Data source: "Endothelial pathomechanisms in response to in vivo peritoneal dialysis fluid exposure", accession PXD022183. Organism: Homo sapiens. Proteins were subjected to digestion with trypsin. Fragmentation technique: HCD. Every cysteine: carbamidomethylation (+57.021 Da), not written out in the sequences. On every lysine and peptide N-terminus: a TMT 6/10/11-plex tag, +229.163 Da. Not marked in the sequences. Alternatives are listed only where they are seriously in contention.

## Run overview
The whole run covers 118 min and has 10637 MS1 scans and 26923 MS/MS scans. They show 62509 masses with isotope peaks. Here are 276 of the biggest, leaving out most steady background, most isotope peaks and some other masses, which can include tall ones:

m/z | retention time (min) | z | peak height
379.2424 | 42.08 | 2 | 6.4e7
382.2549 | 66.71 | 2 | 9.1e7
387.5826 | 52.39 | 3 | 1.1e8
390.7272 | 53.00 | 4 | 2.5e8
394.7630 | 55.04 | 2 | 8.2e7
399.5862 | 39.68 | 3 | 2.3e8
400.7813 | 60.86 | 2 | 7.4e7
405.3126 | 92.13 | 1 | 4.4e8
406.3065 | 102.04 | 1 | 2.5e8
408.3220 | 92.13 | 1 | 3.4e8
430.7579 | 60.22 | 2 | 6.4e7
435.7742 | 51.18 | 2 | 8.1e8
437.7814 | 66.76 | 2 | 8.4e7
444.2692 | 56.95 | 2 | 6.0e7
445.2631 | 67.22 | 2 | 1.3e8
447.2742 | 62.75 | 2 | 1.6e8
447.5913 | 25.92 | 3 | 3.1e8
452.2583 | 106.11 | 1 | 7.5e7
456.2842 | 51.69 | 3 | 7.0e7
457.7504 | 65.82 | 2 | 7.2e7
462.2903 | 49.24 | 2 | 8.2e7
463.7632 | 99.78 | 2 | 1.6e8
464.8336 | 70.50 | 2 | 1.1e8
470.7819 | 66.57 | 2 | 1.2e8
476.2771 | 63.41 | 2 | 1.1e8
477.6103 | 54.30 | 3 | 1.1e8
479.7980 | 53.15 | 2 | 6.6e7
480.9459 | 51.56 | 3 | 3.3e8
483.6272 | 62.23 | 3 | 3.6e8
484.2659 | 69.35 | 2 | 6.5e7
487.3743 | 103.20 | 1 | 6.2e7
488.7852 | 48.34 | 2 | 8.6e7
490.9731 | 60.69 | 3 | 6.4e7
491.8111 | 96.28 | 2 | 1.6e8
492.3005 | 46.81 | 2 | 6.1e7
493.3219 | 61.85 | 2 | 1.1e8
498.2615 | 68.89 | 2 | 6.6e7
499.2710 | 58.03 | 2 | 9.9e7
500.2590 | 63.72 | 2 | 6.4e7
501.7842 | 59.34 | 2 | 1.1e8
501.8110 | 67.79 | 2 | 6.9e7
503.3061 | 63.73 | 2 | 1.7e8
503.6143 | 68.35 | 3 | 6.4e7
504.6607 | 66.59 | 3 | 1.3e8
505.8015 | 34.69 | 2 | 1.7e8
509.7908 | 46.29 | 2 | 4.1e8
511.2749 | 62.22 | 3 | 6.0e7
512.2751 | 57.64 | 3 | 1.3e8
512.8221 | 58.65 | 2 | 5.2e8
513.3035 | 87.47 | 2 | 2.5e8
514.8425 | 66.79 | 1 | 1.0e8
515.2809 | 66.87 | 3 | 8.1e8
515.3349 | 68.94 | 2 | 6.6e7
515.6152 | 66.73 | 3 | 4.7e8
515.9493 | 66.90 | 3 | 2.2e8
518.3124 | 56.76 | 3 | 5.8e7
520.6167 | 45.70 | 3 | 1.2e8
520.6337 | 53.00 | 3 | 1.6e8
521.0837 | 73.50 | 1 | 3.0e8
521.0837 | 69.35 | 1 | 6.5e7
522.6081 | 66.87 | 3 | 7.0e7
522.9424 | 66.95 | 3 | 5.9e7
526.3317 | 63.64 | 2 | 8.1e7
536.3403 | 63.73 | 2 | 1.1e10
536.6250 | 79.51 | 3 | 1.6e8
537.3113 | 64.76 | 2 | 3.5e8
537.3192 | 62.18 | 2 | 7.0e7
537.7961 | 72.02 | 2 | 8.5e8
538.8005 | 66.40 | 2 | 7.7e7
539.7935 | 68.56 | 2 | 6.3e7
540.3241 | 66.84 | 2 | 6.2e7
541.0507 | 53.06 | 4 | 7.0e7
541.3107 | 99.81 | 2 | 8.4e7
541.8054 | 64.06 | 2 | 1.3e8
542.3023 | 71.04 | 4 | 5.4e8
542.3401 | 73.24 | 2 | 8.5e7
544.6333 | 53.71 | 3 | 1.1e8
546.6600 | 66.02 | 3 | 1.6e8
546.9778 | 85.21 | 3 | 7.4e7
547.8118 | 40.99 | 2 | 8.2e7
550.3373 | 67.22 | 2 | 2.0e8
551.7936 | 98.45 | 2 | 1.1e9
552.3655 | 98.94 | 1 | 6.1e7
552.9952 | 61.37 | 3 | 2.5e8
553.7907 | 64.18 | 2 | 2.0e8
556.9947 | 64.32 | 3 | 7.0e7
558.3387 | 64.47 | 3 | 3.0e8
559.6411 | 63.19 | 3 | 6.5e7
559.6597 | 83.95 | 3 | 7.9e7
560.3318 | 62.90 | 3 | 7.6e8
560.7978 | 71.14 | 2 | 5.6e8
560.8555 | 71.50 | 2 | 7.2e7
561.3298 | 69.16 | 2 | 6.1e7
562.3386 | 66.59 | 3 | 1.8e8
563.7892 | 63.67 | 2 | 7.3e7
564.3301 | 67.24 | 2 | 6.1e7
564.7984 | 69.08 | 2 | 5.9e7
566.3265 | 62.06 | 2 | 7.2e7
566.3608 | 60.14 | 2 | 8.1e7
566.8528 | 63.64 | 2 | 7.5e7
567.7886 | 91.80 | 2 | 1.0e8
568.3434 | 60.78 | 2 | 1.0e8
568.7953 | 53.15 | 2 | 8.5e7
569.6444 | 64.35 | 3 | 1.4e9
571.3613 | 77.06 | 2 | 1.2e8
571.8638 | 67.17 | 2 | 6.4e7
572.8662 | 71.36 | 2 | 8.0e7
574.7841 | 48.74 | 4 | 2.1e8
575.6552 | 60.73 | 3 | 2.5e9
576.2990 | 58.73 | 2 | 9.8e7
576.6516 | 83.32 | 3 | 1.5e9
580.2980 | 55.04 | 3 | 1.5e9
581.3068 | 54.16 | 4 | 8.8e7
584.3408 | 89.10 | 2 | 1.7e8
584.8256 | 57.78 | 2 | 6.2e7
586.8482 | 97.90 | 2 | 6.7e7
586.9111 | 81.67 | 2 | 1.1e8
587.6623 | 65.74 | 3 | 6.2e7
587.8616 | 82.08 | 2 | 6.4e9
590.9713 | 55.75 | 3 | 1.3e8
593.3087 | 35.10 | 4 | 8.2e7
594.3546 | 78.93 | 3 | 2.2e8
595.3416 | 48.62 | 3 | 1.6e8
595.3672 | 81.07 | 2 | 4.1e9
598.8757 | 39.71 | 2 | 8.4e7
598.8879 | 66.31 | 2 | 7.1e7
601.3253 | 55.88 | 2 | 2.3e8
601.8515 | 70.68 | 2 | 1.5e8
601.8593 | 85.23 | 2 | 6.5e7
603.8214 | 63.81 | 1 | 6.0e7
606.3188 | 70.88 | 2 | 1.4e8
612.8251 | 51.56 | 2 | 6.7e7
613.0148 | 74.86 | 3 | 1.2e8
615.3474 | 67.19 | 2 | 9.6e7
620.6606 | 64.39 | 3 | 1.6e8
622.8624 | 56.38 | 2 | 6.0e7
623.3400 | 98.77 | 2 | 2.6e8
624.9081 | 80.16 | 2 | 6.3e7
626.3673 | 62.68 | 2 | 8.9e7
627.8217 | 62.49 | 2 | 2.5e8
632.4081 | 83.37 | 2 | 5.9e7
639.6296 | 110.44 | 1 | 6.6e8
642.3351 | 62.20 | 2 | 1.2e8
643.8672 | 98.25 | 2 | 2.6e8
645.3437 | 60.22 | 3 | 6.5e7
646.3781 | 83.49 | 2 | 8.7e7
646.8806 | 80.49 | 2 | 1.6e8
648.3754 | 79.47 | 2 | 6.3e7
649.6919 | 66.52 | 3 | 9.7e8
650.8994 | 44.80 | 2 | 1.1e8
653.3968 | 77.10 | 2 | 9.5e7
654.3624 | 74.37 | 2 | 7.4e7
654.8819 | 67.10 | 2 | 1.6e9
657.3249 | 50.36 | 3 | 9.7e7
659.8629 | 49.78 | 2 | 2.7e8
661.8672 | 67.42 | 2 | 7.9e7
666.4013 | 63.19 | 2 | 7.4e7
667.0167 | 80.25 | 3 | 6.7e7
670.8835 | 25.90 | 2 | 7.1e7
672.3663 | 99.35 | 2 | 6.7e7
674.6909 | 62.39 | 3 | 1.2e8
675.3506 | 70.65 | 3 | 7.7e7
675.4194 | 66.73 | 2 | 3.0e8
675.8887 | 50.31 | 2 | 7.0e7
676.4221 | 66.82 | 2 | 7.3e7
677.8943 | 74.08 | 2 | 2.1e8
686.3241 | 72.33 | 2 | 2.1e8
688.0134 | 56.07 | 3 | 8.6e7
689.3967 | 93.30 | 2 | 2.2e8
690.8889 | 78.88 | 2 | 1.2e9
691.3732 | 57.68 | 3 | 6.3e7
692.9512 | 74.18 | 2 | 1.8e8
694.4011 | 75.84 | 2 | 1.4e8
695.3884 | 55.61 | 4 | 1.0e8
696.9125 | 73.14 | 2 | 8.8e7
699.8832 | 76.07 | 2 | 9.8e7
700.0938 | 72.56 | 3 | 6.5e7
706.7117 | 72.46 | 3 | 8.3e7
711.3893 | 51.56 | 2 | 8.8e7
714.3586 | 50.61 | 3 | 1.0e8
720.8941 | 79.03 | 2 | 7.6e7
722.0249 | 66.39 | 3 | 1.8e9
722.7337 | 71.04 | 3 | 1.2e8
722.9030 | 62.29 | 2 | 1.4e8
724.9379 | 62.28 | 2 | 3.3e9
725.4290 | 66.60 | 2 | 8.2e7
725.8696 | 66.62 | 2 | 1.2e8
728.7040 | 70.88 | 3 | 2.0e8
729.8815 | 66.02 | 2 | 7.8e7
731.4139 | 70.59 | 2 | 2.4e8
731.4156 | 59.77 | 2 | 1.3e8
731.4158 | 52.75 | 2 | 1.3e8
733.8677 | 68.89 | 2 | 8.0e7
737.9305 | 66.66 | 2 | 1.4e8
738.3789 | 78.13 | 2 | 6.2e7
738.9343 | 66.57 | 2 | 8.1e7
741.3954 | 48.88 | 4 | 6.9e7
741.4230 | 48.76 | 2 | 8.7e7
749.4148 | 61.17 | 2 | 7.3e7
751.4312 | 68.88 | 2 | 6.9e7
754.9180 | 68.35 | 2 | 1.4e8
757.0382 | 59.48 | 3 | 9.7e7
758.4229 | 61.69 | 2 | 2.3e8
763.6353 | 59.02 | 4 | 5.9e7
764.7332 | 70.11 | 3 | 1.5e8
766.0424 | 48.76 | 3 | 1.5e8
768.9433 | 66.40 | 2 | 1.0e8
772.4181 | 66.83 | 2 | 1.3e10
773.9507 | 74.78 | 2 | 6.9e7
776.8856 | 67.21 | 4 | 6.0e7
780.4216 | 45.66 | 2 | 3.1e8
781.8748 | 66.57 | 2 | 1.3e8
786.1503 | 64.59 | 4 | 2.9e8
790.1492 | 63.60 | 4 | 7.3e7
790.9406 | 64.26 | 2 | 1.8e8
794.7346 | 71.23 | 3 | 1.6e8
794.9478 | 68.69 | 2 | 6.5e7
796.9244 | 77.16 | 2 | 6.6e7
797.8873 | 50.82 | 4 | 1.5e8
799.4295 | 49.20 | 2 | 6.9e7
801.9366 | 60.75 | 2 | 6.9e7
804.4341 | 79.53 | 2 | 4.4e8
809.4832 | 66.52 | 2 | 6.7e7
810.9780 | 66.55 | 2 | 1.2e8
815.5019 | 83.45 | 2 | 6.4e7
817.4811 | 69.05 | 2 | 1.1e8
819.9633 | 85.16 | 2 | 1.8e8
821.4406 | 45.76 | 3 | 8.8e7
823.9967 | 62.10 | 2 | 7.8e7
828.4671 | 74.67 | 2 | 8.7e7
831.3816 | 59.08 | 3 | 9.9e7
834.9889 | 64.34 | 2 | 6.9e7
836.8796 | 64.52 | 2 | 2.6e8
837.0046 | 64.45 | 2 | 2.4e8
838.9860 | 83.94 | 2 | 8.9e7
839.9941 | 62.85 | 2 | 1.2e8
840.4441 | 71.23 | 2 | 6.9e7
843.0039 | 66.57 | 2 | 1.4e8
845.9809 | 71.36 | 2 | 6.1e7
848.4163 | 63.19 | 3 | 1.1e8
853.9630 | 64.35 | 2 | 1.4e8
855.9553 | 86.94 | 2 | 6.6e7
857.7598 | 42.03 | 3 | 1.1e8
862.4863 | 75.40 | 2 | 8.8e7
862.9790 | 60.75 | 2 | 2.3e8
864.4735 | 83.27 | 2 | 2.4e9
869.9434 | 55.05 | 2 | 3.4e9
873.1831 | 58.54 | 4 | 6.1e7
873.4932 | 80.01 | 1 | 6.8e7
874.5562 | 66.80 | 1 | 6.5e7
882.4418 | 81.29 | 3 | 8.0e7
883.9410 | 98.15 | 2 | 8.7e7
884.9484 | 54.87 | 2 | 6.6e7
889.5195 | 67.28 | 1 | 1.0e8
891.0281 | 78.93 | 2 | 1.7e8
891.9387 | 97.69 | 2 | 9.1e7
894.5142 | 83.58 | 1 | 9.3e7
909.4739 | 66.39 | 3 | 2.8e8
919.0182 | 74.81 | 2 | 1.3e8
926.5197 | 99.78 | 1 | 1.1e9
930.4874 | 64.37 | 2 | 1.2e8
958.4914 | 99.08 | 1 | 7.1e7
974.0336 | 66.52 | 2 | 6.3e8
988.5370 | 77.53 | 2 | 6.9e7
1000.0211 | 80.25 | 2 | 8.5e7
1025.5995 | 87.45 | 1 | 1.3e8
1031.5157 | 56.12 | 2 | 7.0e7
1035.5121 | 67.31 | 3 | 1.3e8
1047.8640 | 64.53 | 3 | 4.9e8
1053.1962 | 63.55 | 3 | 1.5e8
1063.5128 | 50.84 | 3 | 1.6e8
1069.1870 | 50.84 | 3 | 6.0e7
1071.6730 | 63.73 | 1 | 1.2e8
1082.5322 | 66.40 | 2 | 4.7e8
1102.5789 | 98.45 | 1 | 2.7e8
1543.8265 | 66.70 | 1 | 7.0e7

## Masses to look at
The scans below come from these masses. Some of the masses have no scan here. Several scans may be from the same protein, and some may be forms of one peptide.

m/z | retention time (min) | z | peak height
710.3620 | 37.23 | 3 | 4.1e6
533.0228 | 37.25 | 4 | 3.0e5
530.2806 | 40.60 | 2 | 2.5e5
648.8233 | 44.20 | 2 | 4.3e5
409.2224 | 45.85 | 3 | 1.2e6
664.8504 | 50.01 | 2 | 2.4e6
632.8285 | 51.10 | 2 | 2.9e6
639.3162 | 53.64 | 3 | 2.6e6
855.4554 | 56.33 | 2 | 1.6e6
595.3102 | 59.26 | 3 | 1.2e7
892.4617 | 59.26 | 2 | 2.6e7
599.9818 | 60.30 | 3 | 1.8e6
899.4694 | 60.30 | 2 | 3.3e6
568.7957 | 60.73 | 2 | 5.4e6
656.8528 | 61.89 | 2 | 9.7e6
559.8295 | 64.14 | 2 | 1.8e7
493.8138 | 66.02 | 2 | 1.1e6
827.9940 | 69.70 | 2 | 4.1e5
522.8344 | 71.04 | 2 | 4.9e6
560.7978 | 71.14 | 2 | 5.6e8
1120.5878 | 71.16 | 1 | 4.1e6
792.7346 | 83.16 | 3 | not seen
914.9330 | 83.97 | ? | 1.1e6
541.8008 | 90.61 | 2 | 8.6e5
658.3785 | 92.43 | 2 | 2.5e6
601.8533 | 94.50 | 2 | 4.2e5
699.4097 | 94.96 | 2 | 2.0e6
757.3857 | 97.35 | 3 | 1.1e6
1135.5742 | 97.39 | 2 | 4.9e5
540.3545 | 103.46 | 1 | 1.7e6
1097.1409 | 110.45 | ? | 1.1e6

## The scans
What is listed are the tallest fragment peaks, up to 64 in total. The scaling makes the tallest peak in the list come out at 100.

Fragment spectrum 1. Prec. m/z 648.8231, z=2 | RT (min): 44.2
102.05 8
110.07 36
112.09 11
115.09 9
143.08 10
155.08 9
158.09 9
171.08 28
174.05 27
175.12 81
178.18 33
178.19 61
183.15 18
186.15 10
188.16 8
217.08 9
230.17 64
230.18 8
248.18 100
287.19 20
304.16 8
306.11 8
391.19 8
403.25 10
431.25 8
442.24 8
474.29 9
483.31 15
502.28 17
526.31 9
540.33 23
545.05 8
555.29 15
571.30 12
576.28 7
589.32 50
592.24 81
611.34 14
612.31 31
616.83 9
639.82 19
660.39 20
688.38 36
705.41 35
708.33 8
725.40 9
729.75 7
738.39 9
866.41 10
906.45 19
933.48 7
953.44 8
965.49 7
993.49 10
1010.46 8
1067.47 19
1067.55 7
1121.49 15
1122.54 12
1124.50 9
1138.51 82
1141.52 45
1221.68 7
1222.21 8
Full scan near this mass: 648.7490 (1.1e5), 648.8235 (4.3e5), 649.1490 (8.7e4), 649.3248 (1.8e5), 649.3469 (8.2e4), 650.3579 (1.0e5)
Peptide: GGSASVW(diox)SER
Estimated confidence: 90%
Source protein: Aldehyde dehydrogenase family 16 member A1 (ALDH16A1, Q8IZ83)
Fragment assignments: 102.05 Imm-E, 112.09 Imm-R-NH3, 158.09 y1-NH3, 175.12 y1, 230.17 tag ion, 287.19 b1, 304.16 y2, 391.19 y3, 403.25 a3, 431.25 b3, 474.29 a4, 502.28 b4, 571.30 b5-H2O, 589.32 b5, 592.24 y4-NH3, 639.82 p-H2O^2+, 660.39 a6, 688.38 b6, 708.33 y5, 866.41 y7, 906.45 b7, 953.44 y8, 965.49 a8, 993.49 b8, 1010.46 y9, 1122.54 b9

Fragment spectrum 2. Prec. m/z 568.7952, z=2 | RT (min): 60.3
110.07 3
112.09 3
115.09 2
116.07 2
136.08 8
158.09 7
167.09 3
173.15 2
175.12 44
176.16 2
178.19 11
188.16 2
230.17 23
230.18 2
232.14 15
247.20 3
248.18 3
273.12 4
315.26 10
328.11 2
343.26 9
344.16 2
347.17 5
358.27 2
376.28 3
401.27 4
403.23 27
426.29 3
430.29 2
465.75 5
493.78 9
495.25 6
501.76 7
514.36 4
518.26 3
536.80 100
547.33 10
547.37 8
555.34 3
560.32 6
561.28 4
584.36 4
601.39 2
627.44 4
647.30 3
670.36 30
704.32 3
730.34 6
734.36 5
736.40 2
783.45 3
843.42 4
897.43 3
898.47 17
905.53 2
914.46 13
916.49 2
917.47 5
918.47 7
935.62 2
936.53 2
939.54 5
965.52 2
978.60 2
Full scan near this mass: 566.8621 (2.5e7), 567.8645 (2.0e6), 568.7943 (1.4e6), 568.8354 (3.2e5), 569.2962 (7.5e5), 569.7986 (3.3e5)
Peptide: LM(ox)EDLDR
Estimated confidence: 99%
Source protein: Protein S100-A6 (S100A6, P06703)
Fragment assignments: 112.09 Imm-R-NH3, 158.09 y1-NH3, 175.12 y1, 230.17 tag ion, 273.12 y2-NH3, 315.26 a1, 343.26 b1, 403.23 y3, 426.29 b2-CH4SO, 518.26 y4, 536.80 p-CH4SO^2+, 555.34 b3-CH4SO, 647.30 y5, 670.36 b4-CH4SO, 730.34 y6-CH4SO, 734.36 b4, 783.45 b5-CH4SO, 898.47 b6-CH4SO

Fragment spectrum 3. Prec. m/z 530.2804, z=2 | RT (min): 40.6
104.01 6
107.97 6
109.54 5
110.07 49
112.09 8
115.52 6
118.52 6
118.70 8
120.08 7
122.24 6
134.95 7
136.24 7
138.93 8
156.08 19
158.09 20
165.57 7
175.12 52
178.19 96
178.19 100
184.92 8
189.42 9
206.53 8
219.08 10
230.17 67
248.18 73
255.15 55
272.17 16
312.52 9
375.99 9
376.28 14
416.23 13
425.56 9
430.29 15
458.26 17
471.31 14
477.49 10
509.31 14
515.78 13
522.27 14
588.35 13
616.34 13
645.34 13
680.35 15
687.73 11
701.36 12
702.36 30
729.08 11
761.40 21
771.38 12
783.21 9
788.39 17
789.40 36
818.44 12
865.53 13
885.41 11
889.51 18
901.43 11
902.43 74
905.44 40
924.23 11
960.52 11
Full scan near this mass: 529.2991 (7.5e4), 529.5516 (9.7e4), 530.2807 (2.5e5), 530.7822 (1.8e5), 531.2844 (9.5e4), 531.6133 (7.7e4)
Peptide: NNWGSPR
Estimated confidence: 75%
Runners-up: something else 25%
Source protein: Integrin alpha-7 (ITGA7, Q13683), if the peptide is right
Fragment assignments: 112.09 Imm-R-NH3, 158.09 y1-NH3, 175.12 y1, 230.17 tag ion, 255.15 y2-NH3, 272.17 y2, 416.23 y4, 458.26 b2, 616.34 a3, 701.36 b4, 788.39 b5

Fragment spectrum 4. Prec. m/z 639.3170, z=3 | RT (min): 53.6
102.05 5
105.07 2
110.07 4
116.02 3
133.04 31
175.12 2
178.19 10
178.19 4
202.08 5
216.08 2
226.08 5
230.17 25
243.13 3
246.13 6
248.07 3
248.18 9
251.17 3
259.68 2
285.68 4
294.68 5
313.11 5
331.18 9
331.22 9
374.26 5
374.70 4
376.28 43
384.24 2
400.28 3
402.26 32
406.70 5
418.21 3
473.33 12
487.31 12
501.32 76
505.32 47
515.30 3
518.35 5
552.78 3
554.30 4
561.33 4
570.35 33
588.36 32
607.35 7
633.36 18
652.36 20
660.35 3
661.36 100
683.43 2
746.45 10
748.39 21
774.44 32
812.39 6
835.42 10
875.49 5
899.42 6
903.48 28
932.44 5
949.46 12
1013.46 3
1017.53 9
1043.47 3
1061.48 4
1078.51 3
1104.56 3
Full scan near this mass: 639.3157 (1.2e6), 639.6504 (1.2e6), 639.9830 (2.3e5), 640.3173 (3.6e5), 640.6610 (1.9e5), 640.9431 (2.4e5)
Peptide: TAVCIENSCM(ox)EK
Estimated confidence: 99%
Source protein: Periostin (POSTN, Q15063)
Fragment assignments: 102.05 Imm-E, 133.04 Imm-C(cam), 202.08 internal NS, 230.17 tag ion, 243.13 internal IE, 248.07 internal SC, 331.22 b1, 374.26 a2, 374.70 y4-CH4SO^2+, 376.28 y1, 384.24 b2-H2O, 402.26 b2, 406.70 y4^2+, 473.33 a3, 487.31 y2-H2O, 501.32 b3, 505.32 y2, 588.36 y3-CH4SO, 633.36 a4, 652.36 y3, 661.36 b4, 746.45 a5, 748.39 y4-CH4SO, 774.44 b5, 812.39 y4, 835.42 y5-CH4SO, 875.49 a6, 899.42 y5, 903.48 b6, 949.46 y6-CH4SO, 1013.46 y6, 1017.53 b7, 1078.51 y7-CH4SO, 1104.56 b8

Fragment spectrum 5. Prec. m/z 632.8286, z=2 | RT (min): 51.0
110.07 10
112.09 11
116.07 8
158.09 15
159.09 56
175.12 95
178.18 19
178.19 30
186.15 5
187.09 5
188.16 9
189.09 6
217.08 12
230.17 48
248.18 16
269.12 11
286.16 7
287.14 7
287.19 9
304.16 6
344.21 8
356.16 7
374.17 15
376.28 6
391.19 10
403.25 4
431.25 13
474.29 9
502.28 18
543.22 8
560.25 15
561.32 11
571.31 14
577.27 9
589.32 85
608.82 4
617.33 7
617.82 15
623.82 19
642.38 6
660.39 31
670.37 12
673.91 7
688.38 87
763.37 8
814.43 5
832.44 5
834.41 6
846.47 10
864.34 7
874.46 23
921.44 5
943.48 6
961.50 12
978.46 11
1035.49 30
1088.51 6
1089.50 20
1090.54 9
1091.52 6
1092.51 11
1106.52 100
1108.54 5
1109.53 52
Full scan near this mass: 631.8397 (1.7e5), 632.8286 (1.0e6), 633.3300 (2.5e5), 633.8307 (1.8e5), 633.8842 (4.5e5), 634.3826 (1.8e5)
Relative to scan 1, the neutral mass is about 31.99 Da lighter. The peaks in common include scan 1's b1, b3, b4, b5, b6, y1, y2 and y3. Moved by the same mass: that scan's b7 to 874.46, b8 to 961.50, b9 to 1090.54, y7 to 834.41, y8 to 921.44.
Peptide: GGSASVWSER
Estimated confidence: 99%
Source protein: Aldehyde dehydrogenase family 16 member A1 (ALDH16A1, Q8IZ83)
Fragment assignments: 112.09 Imm-R-NH3, 158.09 y1-NH3, 159.09 Imm-W, 175.12 y1, 189.09 internal SE-CO, 217.08 internal SE, 230.17 tag ion, 286.16 internal VW, 287.14 y2-NH3, 287.19 b1, 304.16 y2, 344.21 b2, 374.17 y3-NH3, 391.19 y3, 403.25 a3, 431.25 b3, 474.29 a4, 502.28 b4, 560.25 y4-NH3, 561.32 a5, 571.31 b5-H2O, 577.27 y4, 589.32 b5, 623.82 p-H2O^2+, 660.39 a6, 670.37 b6-H2O, 688.38 b6, 763.37 y6, 834.41 y7, 846.47 a7, 874.46 b7, 921.44 y8, 943.48 b8-H2O, 961.50 b8, 978.46 y9, 1090.54 b9

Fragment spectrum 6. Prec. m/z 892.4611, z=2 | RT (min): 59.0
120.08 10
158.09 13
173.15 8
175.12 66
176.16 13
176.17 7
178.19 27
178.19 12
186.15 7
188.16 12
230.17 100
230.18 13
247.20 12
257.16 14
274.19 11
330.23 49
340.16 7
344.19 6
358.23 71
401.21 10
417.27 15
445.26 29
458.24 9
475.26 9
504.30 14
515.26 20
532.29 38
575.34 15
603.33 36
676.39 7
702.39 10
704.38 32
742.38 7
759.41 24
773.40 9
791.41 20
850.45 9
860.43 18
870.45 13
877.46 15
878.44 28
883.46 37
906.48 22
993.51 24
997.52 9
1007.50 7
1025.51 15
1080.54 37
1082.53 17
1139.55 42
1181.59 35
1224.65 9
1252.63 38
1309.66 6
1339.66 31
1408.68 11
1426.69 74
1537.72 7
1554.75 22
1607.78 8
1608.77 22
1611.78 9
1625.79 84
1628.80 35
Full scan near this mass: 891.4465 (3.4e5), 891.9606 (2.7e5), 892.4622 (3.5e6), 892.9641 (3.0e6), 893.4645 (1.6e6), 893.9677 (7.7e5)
Peptide: QSSATSSFGGLGGGSVR
Estimated confidence: 99%
Source protein: Keratin, type I cytoskeletal 19 (KRT19, P08727) (or a close relative)
Fragment assignments: 120.08 Imm-F, 158.09 y1-NH3, 175.12 y1, 230.17 tag ion, 257.16 y2-NH3, 274.19 y2, 330.23 a1, 344.19 y3-NH3, 358.23 b1, 401.21 y4-NH3, 417.27 a2, 445.26 b2, 458.24 y5-NH3, 475.26 y5, 504.30 a3, 532.29 b3, 575.34 a4, 603.33 b4, 676.39 a5, 702.39 y8, 704.38 b5, 742.38 y9-NH3, 759.41 y9, 773.40 b6-H2O, 791.41 b6, 850.45 a7, 860.43 b7-H2O, 878.44 b7, 883.46 p-H2O^2+, 906.48 y10, 993.51 y11, 997.52 a8, 1007.50 b8-H2O, 1025.51 b8, 1080.54 y12, 1082.53 b9, 1139.55 b10, 1181.59 y13, 1224.65 a11, 1252.63 b11, 1309.66 b12, 1339.66 y15, 1408.68 y16-H2O, 1426.69 y16

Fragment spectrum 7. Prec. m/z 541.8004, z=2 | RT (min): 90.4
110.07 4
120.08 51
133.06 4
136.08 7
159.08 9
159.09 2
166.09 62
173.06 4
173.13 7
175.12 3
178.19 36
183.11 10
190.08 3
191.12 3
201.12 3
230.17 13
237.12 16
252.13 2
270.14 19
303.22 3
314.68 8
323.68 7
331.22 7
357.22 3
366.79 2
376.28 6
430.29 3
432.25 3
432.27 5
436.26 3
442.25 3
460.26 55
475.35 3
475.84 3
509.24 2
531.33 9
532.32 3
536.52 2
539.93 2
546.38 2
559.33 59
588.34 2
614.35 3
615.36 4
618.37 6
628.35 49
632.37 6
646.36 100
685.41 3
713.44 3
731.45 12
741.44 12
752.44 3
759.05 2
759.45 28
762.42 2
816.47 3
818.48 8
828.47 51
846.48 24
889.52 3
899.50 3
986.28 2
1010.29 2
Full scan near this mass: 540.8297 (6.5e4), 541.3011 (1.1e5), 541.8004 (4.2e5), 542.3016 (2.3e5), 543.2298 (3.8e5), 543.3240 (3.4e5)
Peptide: TEVSLSAF
Estimated confidence: 99%
Source protein: Trafficking protein particle complex subunit 5 (TRAPPC5, Q8IUR0)
Fragment assignments: 120.08 Imm-F, 159.08 internal SA, 166.09 y1, 173.13 internal SL-CO, 183.11 internal SL-H2O, 201.12 internal SL, 230.17 tag ion, 237.12 y2, 303.22 a1, 331.22 b1, 432.27 a2, 442.25 b2-H2O, 460.26 b2, 531.33 a3, 559.33 b3, 618.37 a4, 628.35 b4-H2O, 646.36 b4, 731.45 a5, 741.44 b5-H2O, 759.45 b5, 818.48 a6, 828.47 b6-H2O, 846.48 b6, 899.50 b7-H2O

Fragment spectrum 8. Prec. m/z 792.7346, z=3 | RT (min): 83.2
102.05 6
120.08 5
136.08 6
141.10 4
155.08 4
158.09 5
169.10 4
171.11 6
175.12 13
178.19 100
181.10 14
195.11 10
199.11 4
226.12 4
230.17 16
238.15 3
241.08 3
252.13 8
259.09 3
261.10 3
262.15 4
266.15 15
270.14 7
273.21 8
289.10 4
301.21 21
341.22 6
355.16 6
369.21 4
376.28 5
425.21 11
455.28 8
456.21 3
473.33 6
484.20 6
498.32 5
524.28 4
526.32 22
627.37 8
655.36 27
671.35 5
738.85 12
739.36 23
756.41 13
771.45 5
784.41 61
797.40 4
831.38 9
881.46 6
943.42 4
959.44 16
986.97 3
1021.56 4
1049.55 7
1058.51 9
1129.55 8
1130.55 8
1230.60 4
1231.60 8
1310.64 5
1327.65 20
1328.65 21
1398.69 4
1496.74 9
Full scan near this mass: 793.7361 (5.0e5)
Peptide: APGAEEPPAPTAVQCFVYSR
Estimated confidence: 99%
Source protein: Gamma-glutamylaminecyclotransferase (GGACT, Q9BVM4)
Fragment assignments: 102.05 Imm-E, 120.08 Imm-F, 136.08 Imm-Y, 141.10 internal PA-CO, 155.08 internal PG, 158.09 y1-NH3, 169.10 internal PA, 171.11 internal AV, 175.12 y1, 181.10 internal PT-H2O, 195.11 internal PP, 199.11 internal PT, 226.12 internal PGA, 230.17 tag ion, 241.08 internal EE-H2O, 252.13 internal APT-H2O, 259.09 internal EE, 261.10 internal QC-CO, 262.15 y2, 266.15 internal PPA, 270.14 internal APT, 273.21 a1, 289.10 internal QC, 301.21 b1, 355.16 internal PGAE, 369.21 internal PTAV, 425.21 y3, 455.28 b3, 484.20 internal PGAEE, 498.32 a4, 524.28 y4, 526.32 b4, 627.37 a5, 655.36 b5, 671.35 y5, 756.41 a6, 784.41 b6, 831.38 y6, 881.46 b7, 959.44 y7, 1021.56 a9, 1049.55 b9, 1058.51 y8, 1129.55 y9, 1130.55 y9 isotope, 1230.60 y10, 1327.65 y11, 1328.65 y11 isotope, 1398.69 y12

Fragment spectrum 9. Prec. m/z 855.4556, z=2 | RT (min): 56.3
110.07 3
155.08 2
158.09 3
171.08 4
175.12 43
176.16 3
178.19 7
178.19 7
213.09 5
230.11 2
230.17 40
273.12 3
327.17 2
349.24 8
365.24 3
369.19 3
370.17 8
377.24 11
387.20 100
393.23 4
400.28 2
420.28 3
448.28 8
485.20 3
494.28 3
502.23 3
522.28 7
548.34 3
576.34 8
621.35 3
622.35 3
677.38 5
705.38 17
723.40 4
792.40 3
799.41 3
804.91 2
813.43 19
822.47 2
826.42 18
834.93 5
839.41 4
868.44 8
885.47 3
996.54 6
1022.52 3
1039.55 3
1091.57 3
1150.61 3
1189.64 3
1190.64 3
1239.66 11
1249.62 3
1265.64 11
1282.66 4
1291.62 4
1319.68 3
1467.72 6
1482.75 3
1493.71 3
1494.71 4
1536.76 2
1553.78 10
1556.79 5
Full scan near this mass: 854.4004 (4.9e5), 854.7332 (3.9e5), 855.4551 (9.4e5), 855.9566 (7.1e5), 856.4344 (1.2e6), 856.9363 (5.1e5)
Peptide: YEVTVSNQGQSLR
Estimated confidence: 60%
Runners-up: something else 40%
Source protein: Integrin alpha-7 (ITGA7, Q13683), if the peptide is right
Fragment assignments: 158.09 y1-NH3, 175.12 y1, 230.17 tag ion, 365.24 a1, 393.23 b1, 494.28 a2, 522.28 b2, 621.35 b3, 1150.61 b8

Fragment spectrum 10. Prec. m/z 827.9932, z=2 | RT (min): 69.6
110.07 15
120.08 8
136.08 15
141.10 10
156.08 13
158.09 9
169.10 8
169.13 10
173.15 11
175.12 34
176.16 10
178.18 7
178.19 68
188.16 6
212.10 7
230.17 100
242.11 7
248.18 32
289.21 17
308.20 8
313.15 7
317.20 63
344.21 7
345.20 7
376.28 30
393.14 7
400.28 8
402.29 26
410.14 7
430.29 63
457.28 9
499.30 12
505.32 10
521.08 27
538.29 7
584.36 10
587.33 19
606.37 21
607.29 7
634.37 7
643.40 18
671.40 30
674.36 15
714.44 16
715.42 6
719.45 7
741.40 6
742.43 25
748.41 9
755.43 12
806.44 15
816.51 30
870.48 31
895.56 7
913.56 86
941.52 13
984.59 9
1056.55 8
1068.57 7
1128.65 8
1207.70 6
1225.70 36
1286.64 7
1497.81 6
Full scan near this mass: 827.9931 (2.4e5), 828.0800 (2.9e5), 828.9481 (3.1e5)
Peptide: SLPGSAPPLTEK
Estimated confidence: 99%
Source protein: Inositol 1,4,5-triphosphate receptor associated 1 (IRAG1, Q9Y6F6)
Fragment assignments: 141.10 internal AP-CO, 169.10 internal AP, 230.17 tag ion, 242.11 internal PGS, 289.21 a1, 308.20 internal PPL, 313.15 internal PGSA, 317.20 b1, 376.28 y1, 402.29 a2, 430.29 b2, 457.28 y6^2+, 505.32 y2, 538.29 internal PPLTE, 584.36 b4, 606.37 y3, 643.40 a5, 671.40 b5, 714.44 a6, 719.45 y4, 742.43 b6, 816.51 y5, 895.56 y6-H2O, 913.56 y6, 984.59 y7, 1128.65 y9, 1207.70 y10-H2O, 1225.70 y10

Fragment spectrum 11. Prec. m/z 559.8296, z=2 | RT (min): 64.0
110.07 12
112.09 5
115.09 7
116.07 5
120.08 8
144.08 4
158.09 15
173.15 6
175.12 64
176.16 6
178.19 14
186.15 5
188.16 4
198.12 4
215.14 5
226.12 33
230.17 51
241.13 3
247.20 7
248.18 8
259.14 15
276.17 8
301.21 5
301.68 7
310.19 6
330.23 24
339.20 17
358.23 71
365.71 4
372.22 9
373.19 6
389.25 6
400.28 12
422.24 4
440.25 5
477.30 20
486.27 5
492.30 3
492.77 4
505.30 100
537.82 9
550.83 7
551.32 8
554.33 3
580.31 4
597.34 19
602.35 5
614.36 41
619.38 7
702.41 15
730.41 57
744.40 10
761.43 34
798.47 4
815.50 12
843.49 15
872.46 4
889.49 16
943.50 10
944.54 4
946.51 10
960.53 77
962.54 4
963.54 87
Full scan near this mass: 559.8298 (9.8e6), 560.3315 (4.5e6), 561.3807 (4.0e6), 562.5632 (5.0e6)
Peptide: QFPQLTR
Estimated confidence: 99%
Source protein: NADH dehydrogenase [ubiquinone] 1 beta subcomplex subunit 2, mitochondrial (NDUFB2, O95178)
Fragment assignments: 112.09 Imm-R-NH3, 120.08 Imm-F, 158.09 y1-NH3, 175.12 y1, 198.12 internal PQ-CO, 215.14 internal LT, 226.12 internal PQ, 230.17 tag ion, 259.14 y2-NH3, 276.17 y2, 330.23 a1, 339.20 internal PQL, 358.23 b1, 372.22 y3-NH3, 373.19 internal FPQ, 389.25 y3, 440.25 internal PQLT, 477.30 a2, 486.27 internal FPQL, 505.30 b2, 550.83 p-H2O^2+, 551.32 p-NH3^2+, 597.34 y5-NH3, 602.35 b3, 614.36 y5, 702.41 a4, 730.41 b4, 744.40 y6-NH3, 761.43 y6, 815.50 a5, 843.49 b5, 944.54 b6

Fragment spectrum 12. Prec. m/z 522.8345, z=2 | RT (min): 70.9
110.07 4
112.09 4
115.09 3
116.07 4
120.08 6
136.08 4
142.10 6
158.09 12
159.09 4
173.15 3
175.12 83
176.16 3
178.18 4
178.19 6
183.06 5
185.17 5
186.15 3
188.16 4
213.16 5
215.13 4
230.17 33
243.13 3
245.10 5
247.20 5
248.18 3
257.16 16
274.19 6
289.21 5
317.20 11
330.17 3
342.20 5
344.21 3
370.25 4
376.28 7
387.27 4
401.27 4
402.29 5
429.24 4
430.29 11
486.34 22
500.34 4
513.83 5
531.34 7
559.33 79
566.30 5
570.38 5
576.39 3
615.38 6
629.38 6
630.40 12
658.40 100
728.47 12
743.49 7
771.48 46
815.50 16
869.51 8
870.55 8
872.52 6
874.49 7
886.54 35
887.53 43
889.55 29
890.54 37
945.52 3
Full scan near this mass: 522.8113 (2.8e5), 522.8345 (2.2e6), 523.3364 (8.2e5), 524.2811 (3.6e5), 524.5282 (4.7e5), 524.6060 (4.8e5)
Peptide: SLEVIVR
Estimated confidence: 99%
Source protein: Integrin alpha-7 (ITGA7, Q13683)
Fragment assignments: 112.09 Imm-R-NH3, 158.09 y1-NH3, 175.12 y1, 185.17 internal VI-CO, 213.16 internal VI, 230.17 tag ion, 243.13 internal LE, 257.16 y2-NH3, 274.19 y2, 289.21 a1, 317.20 b1, 342.20 internal LEV, 370.25 y3-NH3, 387.27 y3, 402.29 a2, 430.29 b2, 486.34 y4, 513.83 p-H2O^2+, 531.34 a3, 559.33 b3, 615.38 y5, 630.40 a4, 658.40 b4, 728.47 y6, 743.49 a5, 771.48 b5, 870.55 b6

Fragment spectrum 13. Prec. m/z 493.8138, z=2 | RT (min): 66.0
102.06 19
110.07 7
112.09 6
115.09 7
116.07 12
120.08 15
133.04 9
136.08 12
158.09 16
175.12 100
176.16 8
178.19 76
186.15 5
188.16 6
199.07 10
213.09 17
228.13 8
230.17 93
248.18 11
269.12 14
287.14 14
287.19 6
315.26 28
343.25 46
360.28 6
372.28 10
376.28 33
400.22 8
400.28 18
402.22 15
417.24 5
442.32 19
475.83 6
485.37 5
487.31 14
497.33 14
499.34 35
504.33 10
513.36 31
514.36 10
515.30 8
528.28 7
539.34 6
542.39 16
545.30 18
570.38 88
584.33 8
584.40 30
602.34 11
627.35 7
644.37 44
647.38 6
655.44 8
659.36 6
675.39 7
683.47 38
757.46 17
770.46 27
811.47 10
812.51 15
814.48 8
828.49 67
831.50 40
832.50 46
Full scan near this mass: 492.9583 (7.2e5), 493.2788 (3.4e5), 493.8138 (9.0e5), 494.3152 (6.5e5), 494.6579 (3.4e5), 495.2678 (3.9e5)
Peptide: IVGALER
Estimated confidence: 95%
Source protein: Adhesion G protein-coupled receptor A2 (ADGRA2, Q96PE1)
Fragment assignments: 102.06 Imm-E, 112.09 Imm-R-NH3, 158.09 y1-NH3, 175.12 y1, 228.13 internal VGA, 230.17 tag ion, 287.14 y2-NH3, 315.26 a1, 343.25 b1, 400.22 y3-NH3, 417.24 y3, 442.32 b2, 499.34 b3, 528.28 y5-NH3, 542.39 a4, 545.30 y5, 570.38 b4, 627.35 y6-NH3, 644.37 y6, 683.47 b5, 812.51 b6

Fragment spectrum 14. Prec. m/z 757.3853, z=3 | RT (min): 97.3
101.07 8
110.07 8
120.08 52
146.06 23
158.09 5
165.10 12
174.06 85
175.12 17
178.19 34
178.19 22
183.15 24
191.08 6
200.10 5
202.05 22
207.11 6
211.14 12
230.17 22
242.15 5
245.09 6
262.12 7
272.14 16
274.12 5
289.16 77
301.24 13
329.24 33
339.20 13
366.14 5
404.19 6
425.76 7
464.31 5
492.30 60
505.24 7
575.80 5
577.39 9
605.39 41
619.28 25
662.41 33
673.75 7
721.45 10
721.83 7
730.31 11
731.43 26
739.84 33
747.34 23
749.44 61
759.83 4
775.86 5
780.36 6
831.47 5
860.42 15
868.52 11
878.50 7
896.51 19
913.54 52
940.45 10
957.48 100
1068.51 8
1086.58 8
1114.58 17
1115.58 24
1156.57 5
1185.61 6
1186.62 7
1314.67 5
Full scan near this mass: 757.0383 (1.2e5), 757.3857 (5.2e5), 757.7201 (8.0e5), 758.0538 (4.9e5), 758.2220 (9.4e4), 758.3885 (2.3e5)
Peptide: VYIGSFW(diox)AQPLQNTDNR
Estimated confidence: 90%
Source protein: EH domain-containing protein 4 (EHD4, Q9H223)
Fragment assignments: 101.07 Imm-Q, 120.08 Imm-F, 158.09 y1-NH3, 175.12 y1, 183.15 internal PL-CO, 200.10 internal AQ, 211.14 internal PL, 230.17 tag ion, 242.15 internal LQ, 272.14 y2-NH3, 289.16 y2, 301.24 a1, 329.24 b1, 339.20 internal QPL, 366.14 internal FW(diox), 404.19 y3, 464.31 a2, 492.30 b2, 505.24 y4, 577.39 a3, 605.39 b3, 619.28 y5, 662.41 b4, 721.45 a5, 730.31 y6-NH3, 731.43 b5-H2O, 747.34 y6, 749.44 b5, 860.42 y7, 868.52 a6, 878.50 b6-H2O, 896.51 b6, 940.45 y8-NH3, 957.48 y8, 1068.51 y9-NH3, 1086.58 a7, 1114.58 b7, 1156.57 y10, 1185.61 b8, 1186.62 b8 isotope

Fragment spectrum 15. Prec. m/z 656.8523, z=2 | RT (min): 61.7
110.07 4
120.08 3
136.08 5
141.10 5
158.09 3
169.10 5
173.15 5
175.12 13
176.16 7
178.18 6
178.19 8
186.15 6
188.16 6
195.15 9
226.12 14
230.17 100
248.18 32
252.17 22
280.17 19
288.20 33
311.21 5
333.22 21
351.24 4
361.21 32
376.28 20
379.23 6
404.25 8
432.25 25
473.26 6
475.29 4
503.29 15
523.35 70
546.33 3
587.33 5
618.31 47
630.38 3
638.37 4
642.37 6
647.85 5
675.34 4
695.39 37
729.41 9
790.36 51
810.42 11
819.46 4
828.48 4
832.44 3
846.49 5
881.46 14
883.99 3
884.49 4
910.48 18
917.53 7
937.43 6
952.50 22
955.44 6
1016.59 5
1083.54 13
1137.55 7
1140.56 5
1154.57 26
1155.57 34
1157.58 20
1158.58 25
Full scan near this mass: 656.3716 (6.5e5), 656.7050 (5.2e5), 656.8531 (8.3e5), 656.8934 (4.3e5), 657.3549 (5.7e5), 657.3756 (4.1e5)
Peptide: MAADGDFK
Estimated confidence: 99%
Source protein: Galectin-1 (LGALS1, P09382)
Fragment assignments: 120.08 Imm-F, 230.17 tag ion, 333.22 a1, 361.21 b1, 376.28 y1, 404.25 a2, 432.25 b2, 475.29 a3, 503.29 b3, 523.35 y2, 618.31 b4, 638.37 y3, 647.85 p-H2O^2+, 675.34 b5, 695.39 y4, 790.36 b6, 810.42 y5, 881.46 y6, 937.43 b7, 952.50 y7

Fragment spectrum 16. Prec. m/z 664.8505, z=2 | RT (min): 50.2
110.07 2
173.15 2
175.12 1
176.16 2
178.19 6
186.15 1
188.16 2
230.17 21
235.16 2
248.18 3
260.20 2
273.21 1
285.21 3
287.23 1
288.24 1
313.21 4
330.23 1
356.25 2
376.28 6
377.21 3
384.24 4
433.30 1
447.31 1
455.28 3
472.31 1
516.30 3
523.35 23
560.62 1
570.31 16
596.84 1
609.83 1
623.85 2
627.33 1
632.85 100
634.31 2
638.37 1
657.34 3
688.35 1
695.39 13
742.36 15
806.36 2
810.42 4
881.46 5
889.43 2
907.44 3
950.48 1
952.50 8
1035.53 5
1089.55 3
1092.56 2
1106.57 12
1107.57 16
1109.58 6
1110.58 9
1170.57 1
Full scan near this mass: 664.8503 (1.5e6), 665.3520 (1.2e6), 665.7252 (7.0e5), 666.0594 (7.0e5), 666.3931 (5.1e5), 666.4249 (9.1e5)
Against scan 15, this peptide measures about 16.00 Da heavier. Shared peaks include scan 15's y1, y2, y3, y4, y5, y6 and y7. Moved by the same mass: scan 15's b1 to 377.21, b4 to 634.31, b6 to 806.36.
Peptide: M(ox)AADGDFK
Estimated confidence: 99%
Source protein: Galectin-1 (LGALS1, P09382)
Fragment assignments: 230.17 tag ion, 376.28 y1, 377.21 b1, 384.24 b2-CH4SO, 455.28 b3-CH4SO, 523.35 y2, 570.31 b4-CH4SO, 627.33 b5-CH4SO, 632.85 p-CH4SO^2+, 634.31 b4, 638.37 y3, 695.39 y4, 742.36 b6-CH4SO, 806.36 b6, 810.42 y5, 881.46 y6, 889.43 b7-CH4SO, 952.50 y7

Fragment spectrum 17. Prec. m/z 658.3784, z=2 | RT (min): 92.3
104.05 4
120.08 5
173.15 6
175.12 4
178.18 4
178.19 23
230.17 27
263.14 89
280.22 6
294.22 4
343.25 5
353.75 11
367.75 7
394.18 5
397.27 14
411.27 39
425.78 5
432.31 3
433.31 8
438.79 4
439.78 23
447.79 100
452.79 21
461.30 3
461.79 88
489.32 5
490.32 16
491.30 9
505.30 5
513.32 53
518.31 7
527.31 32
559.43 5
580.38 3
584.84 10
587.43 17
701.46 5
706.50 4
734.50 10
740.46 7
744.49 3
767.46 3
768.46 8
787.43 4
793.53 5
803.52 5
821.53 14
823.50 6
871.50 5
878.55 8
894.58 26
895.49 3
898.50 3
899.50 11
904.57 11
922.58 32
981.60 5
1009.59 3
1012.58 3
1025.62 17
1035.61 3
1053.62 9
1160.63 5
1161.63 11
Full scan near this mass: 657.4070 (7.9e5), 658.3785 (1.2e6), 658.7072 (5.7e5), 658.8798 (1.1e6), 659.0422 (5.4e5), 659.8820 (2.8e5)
Peptide: KFSTMPF
Estimated confidence: 95%
Source protein: Collagen alpha-1(IV) chain (COL4A1, P02462)
Fragment assignments: 104.05 Imm-M, 120.08 Imm-F, 230.17 tag ion, 263.14 y2, 394.18 y3, 452.79 b4-H2O^2+, 461.79 b4^2+, 518.31 b5-H2O^2+, 527.31 b5^2+, 559.43 a1, 587.43 b1, 706.50 a2, 734.50 b2, 793.53 a3, 803.52 b3-H2O, 821.53 b3, 894.58 a4, 904.57 b4-H2O, 922.58 b4, 1025.62 a5, 1035.61 b5-H2O, 1053.62 b5

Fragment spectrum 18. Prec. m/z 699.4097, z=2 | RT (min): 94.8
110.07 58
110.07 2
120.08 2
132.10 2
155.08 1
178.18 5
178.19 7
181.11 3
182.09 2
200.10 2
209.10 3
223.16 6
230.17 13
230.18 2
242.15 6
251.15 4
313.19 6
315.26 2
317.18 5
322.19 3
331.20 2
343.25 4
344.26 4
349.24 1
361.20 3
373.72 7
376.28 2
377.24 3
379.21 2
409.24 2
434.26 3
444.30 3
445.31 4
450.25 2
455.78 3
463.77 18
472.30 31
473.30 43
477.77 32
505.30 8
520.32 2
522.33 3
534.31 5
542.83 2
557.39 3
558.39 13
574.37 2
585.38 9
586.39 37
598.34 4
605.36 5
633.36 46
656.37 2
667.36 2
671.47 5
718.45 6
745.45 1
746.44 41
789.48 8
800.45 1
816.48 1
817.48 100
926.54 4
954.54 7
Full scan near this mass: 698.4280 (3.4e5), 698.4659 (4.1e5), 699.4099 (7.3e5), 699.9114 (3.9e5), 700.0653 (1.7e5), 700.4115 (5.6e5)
Peptide: FGAQLAHIQAL
Estimated confidence: 99%
Source protein: Keratin, type I cytoskeletal 19 (KRT19, P08727) (or a close relative)
Fragment assignments: 110.07 Imm-H, 120.08 Imm-F, 132.10 y1, 181.11 internal AH-CO, 200.10 internal AQ, 209.10 internal AH, 223.16 internal HI-CO, 230.17 tag ion, 242.15 internal QL, 251.15 internal HI, 313.19 y3-H2O, 322.19 internal LAH, 331.20 y3, 349.24 a1, 377.24 b1, 379.21 internal HIQ, 434.26 b2, 450.25 internal QLAH, 477.77 b7^2+, 505.30 b3, 534.31 b8^2+, 598.34 b9^2+, 605.36 a4, 633.36 b4, 718.45 a5, 746.44 b5, 789.48 a6, 800.45 b6-NH3, 817.48 b6, 926.54 a7, 954.54 b7

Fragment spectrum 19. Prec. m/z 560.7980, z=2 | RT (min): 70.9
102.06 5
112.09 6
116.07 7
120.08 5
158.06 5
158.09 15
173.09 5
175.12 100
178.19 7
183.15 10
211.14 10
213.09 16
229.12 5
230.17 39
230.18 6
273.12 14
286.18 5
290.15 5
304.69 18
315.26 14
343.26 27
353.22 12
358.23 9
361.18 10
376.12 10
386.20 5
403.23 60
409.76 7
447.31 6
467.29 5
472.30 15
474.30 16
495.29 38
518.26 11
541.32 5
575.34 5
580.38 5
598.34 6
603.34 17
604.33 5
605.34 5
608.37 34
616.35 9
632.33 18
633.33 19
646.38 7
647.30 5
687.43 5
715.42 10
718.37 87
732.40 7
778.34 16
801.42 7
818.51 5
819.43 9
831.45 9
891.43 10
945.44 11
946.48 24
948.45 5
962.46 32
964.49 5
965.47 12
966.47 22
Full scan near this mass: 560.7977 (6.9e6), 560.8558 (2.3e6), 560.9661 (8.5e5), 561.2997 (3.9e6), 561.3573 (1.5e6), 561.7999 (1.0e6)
Compared with scan 2, the neutral mass is about 15.99 Da lighter. Recurring here: that scan's b1, y1, y3, y4 and y5. Moved by the same mass: that scan's b4 to 718.37.
Peptide: LMEDLDR
Estimated confidence: 99%
Source protein: Protein S100-A6 (S100A6, P06703)
Fragment assignments: 102.06 Imm-E, 112.09 Imm-R-NH3, 158.09 y1-NH3, 175.12 y1, 229.12 internal DL, 230.17 tag ion, 273.12 y2-NH3, 290.15 y2, 315.26 a1, 343.26 b1, 376.12 internal MED, 386.20 y3-NH3, 403.23 y3, 474.30 b2, 518.26 y4, 575.34 a3, 603.34 b3, 647.30 y5, 718.37 b4, 778.34 y6, 831.45 b5, 946.48 b6

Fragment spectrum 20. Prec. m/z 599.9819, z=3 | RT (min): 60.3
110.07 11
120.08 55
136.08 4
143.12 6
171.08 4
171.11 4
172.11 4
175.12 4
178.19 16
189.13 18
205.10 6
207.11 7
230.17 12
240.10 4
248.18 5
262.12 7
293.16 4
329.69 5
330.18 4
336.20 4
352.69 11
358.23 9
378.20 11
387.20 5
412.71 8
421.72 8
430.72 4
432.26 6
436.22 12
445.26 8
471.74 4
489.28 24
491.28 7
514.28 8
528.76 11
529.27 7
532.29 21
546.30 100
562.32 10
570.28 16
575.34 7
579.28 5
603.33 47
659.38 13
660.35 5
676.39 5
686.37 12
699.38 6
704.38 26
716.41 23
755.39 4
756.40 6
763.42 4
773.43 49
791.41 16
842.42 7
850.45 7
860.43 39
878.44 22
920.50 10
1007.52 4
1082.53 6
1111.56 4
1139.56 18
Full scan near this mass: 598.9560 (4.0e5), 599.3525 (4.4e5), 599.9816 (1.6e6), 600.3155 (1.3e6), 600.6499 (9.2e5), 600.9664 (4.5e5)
Against scan 6, the neutral mass is about 14.02 Da heavier. Recurring here: scan 6's b2, b3, b4, b5, b6, b7, b9 and b10. Shifted by that mass: that scan's y1 to 189.13, y5 to 489.28, y8 to 716.41, y9 to 773.43, y10 to 920.50.
Peptide: QSSATSSFGGLGGGSVR(me)
Estimated confidence: 90%
Source protein: Keratin, type I cytoskeletal 19 (KRT19, P08727) (or a close relative)
Fragment assignments: 120.08 Imm-F, 143.12 internal GL-CO, 171.11 internal GL, 172.11 y1-NH3, 189.13 y1, 205.10 internal FG, 230.17 tag ion, 262.12 internal FGG, 358.23 b1, 432.26 y4, 445.26 b2, 489.28 y5, 514.28 b3-H2O, 529.27 y6-NH3, 532.29 b3, 546.30 y6, 575.34 a4, 603.33 b4, 659.38 y7, 676.39 a5, 686.37 b5-H2O, 699.38 y8-NH3, 704.38 b5, 716.41 y8, 756.40 y9-NH3, 763.42 a6, 773.43 y9, 791.41 b6, 850.45 a7, 860.43 b7-H2O, 878.44 b7, 920.50 y10, 1007.52 y11, 1082.53 b9, 1111.56 a10, 1139.56 b10

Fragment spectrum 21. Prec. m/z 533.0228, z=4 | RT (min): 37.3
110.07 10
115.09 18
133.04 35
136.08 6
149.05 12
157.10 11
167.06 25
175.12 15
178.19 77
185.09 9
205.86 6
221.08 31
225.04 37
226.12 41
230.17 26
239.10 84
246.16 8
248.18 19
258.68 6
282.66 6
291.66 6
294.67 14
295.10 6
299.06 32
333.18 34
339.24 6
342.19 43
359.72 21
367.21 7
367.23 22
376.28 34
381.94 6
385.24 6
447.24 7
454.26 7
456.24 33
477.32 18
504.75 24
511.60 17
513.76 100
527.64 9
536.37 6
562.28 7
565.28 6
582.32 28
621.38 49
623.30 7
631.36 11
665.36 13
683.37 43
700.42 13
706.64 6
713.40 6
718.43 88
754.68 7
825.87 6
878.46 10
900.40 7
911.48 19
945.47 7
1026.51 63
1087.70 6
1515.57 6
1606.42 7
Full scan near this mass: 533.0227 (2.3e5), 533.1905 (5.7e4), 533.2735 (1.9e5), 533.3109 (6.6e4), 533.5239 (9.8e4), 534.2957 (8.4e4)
Peptide: HSQTIDDPQCPSGTK
Estimated confidence: 99%
Source protein: Collagen alpha-1(IV) chain (COL4A1, P02462)
Fragment assignments: 110.07 Imm-H, 133.04 Imm-C(cam), 157.10 internal PS-CO, 185.09 internal PS, 226.12 internal PQ, 230.17 tag ion, 282.66 b3-H2O^2+, 291.66 b3^2+, 333.18 b4-H2O^2+, 339.24 a1, 342.19 b4^2+, 359.72 y5^2+, 367.23 b1, 376.28 y1, 447.24 b6-H2O^2+, 454.26 b2, 456.24 b6^2+, 477.32 y2, 504.75 b7-H2O^2+, 513.76 b7^2+, 562.28 b8^2+, 582.32 b3, 621.38 y4, 665.36 b4-H2O, 683.37 b4, 700.42 y5-H2O, 718.43 y5, 878.46 y6, 911.48 b6, 1026.51 b7

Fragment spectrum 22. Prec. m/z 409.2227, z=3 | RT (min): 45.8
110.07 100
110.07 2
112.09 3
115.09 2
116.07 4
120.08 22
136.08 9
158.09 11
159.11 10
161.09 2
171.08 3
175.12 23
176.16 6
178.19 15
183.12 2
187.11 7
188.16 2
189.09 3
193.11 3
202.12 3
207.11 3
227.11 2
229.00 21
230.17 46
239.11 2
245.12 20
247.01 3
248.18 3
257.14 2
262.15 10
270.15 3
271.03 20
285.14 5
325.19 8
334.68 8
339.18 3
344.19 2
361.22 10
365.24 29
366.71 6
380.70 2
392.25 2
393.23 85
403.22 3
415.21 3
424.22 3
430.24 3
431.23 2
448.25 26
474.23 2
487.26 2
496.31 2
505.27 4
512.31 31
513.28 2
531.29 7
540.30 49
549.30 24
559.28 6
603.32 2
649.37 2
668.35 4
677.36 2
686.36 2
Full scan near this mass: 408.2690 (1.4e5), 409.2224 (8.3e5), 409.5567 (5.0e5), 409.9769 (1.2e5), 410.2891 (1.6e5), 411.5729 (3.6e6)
Peptide: YFHTSVSR
Estimated confidence: 99%
Source protein: HLA class I histocompatibility antigen, alpha chain E (HLA-E, P13747)
Fragment assignments: 110.07 Imm-H, 112.09 Imm-R-NH3, 120.08 Imm-F, 136.08 Imm-Y, 158.09 y1-NH3, 159.11 internal SV-CO, 161.09 internal TS-CO, 171.08 internal TS-H2O, 175.12 y1, 187.11 internal SV, 189.09 internal TS, 230.17 tag ion, 239.11 internal HT, 245.12 y2-NH3, 257.14 internal FH-CO, 262.15 y2, 285.14 internal FH, 334.68 y6-H2O^2+, 339.18 b3^2+, 344.19 y3-NH3, 361.22 y3, 365.24 a1, 380.70 b4-H2O^2+, 393.23 b1, 403.22 p-H2O^3+, 424.22 b5-H2O^2+, 430.24 y4-H2O, 431.23 y4-NH3, 448.25 y4, 512.31 a2, 531.29 y5-H2O, 540.30 b2, 549.30 y5, 649.37 a3, 668.35 y6-H2O, 677.36 b3, 686.36 y6

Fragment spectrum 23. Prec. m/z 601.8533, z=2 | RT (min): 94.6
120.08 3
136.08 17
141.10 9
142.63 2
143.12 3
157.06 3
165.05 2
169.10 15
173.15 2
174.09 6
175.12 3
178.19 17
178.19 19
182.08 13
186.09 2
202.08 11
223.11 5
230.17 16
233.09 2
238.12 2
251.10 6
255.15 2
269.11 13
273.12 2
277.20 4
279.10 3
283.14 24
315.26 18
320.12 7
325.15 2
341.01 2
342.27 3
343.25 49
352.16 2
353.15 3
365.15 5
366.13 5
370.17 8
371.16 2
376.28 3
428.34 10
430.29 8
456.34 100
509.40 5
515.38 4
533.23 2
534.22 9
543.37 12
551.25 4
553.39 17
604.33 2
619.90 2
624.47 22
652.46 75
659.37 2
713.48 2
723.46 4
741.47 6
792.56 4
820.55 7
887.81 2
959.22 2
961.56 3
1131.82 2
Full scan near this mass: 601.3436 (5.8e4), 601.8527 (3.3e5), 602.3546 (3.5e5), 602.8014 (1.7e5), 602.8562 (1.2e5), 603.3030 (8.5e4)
Peptide: LIPVPANSY
Estimated confidence: 99%
Source protein: Integrin alpha-7 (ITGA7, Q13683)
Fragment assignments: 136.08 Imm-Y, 141.10 internal PA-CO, 169.10 internal PA, 174.09 internal NS-CO, 182.08 y1, 186.09 internal AN, 202.08 internal NS, 230.17 tag ion, 251.10 y2-H2O, 269.11 y2, 273.12 internal ANS, 283.14 internal PAN, 315.26 a1, 343.25 b1, 365.15 y3-H2O, 366.13 y3-NH3, 370.17 internal PANS, 428.34 a2, 456.34 b2, 533.23 y5-H2O, 534.22 y5-NH3, 551.25 y5, 553.39 b3, 624.47 a4, 652.46 b4, 792.56 a6, 820.55 b6

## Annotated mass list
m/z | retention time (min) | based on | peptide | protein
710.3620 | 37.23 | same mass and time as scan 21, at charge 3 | HSQTIDDPQCPSGTK | COL4A1
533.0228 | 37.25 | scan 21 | HSQTIDDPQCPSGTK | COL4A1
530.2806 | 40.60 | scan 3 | NNWGSPR (uncertain) | ITGA7, if the peptide is right
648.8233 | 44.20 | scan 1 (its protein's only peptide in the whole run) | GGSASVW(diox)SER | ALDH16A1 (rests on one peptide)
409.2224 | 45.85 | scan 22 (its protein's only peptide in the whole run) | YFHTSVSR | HLA-E (rests on one peptide)
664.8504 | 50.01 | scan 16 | M(ox)AADGDFK | LGALS1
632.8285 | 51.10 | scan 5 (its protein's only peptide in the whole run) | GGSASVWSER | ALDH16A1 (rests on one peptide)
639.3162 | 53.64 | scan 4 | TAVCIENSCM(ox)EK | POSTN
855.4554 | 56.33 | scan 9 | YEVTVSNQGQSLR (uncertain) | ITGA7, if the peptide is right
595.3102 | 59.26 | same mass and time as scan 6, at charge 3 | QSSATSSFGGLGGGSVR | KRT19 (or a close relative)
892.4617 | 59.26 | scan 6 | QSSATSSFGGLGGGSVR | KRT19 (or a close relative)
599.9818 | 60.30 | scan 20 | QSSATSSFGGLGGGSVR(me) | KRT19 (or a close relative)
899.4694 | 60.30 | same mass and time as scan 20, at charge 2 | QSSATSSFGGLGGGSVR(me) | KRT19 (or a close relative)
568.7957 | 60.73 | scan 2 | LM(ox)EDLDR | S100A6
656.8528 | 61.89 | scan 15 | MAADGDFK | LGALS1
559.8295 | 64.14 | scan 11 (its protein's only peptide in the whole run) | QFPQLTR | NDUFB2 (rests on one peptide)
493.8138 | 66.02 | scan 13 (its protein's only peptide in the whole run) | IVGALER | ADGRA2 (rests on one peptide)
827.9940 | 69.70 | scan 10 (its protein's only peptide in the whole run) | SLPGSAPPLTEK | IRAG1 (rests on one peptide)
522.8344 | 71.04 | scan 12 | SLEVIVR | ITGA7
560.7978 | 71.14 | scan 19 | LMEDLDR | S100A6
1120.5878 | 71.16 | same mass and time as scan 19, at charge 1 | LMEDLDR | S100A6
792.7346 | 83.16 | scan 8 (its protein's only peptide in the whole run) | APGAEEPPAPTAVQCFVYSR | GGACT (rests on one peptide)
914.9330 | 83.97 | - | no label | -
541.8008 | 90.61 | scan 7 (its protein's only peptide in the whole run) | TEVSLSAF | TRAPPC5 (rests on one peptide)
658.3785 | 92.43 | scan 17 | KFSTMPF | COL4A1
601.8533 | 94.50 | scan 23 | LIPVPANSY | ITGA7
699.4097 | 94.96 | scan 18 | FGAQLAHIQAL | KRT19 (or a close relative)
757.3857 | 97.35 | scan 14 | VYIGSFW(diox)AQPLQNTDNR | EHD4
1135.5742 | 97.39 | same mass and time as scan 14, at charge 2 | VYIGSFW(diox)AQPLQNTDNR | EHD4
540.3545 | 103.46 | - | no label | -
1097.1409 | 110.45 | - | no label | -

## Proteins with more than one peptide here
- Scans 6, 18 and 20: 2 peptides of Keratin, type I cytoskeletal 19 (KRT19, P08727). These scans cover residues 8-24 and 331-341 of its 400 residues.
- Scans 12 and 23: 2 peptides of Integrin alpha-7 (ITGA7, Q13683). These scans cover residues 258-266 and 1037-1043 of its 1181 residues. Scans 3 and 9 may belong here too.
- Scans 17 and 21: 2 peptides of Collagen alpha-1(IV) chain (COL4A1, P02462). These scans cover residues 1451-1465 and 1496-1502 of its 1669 residues.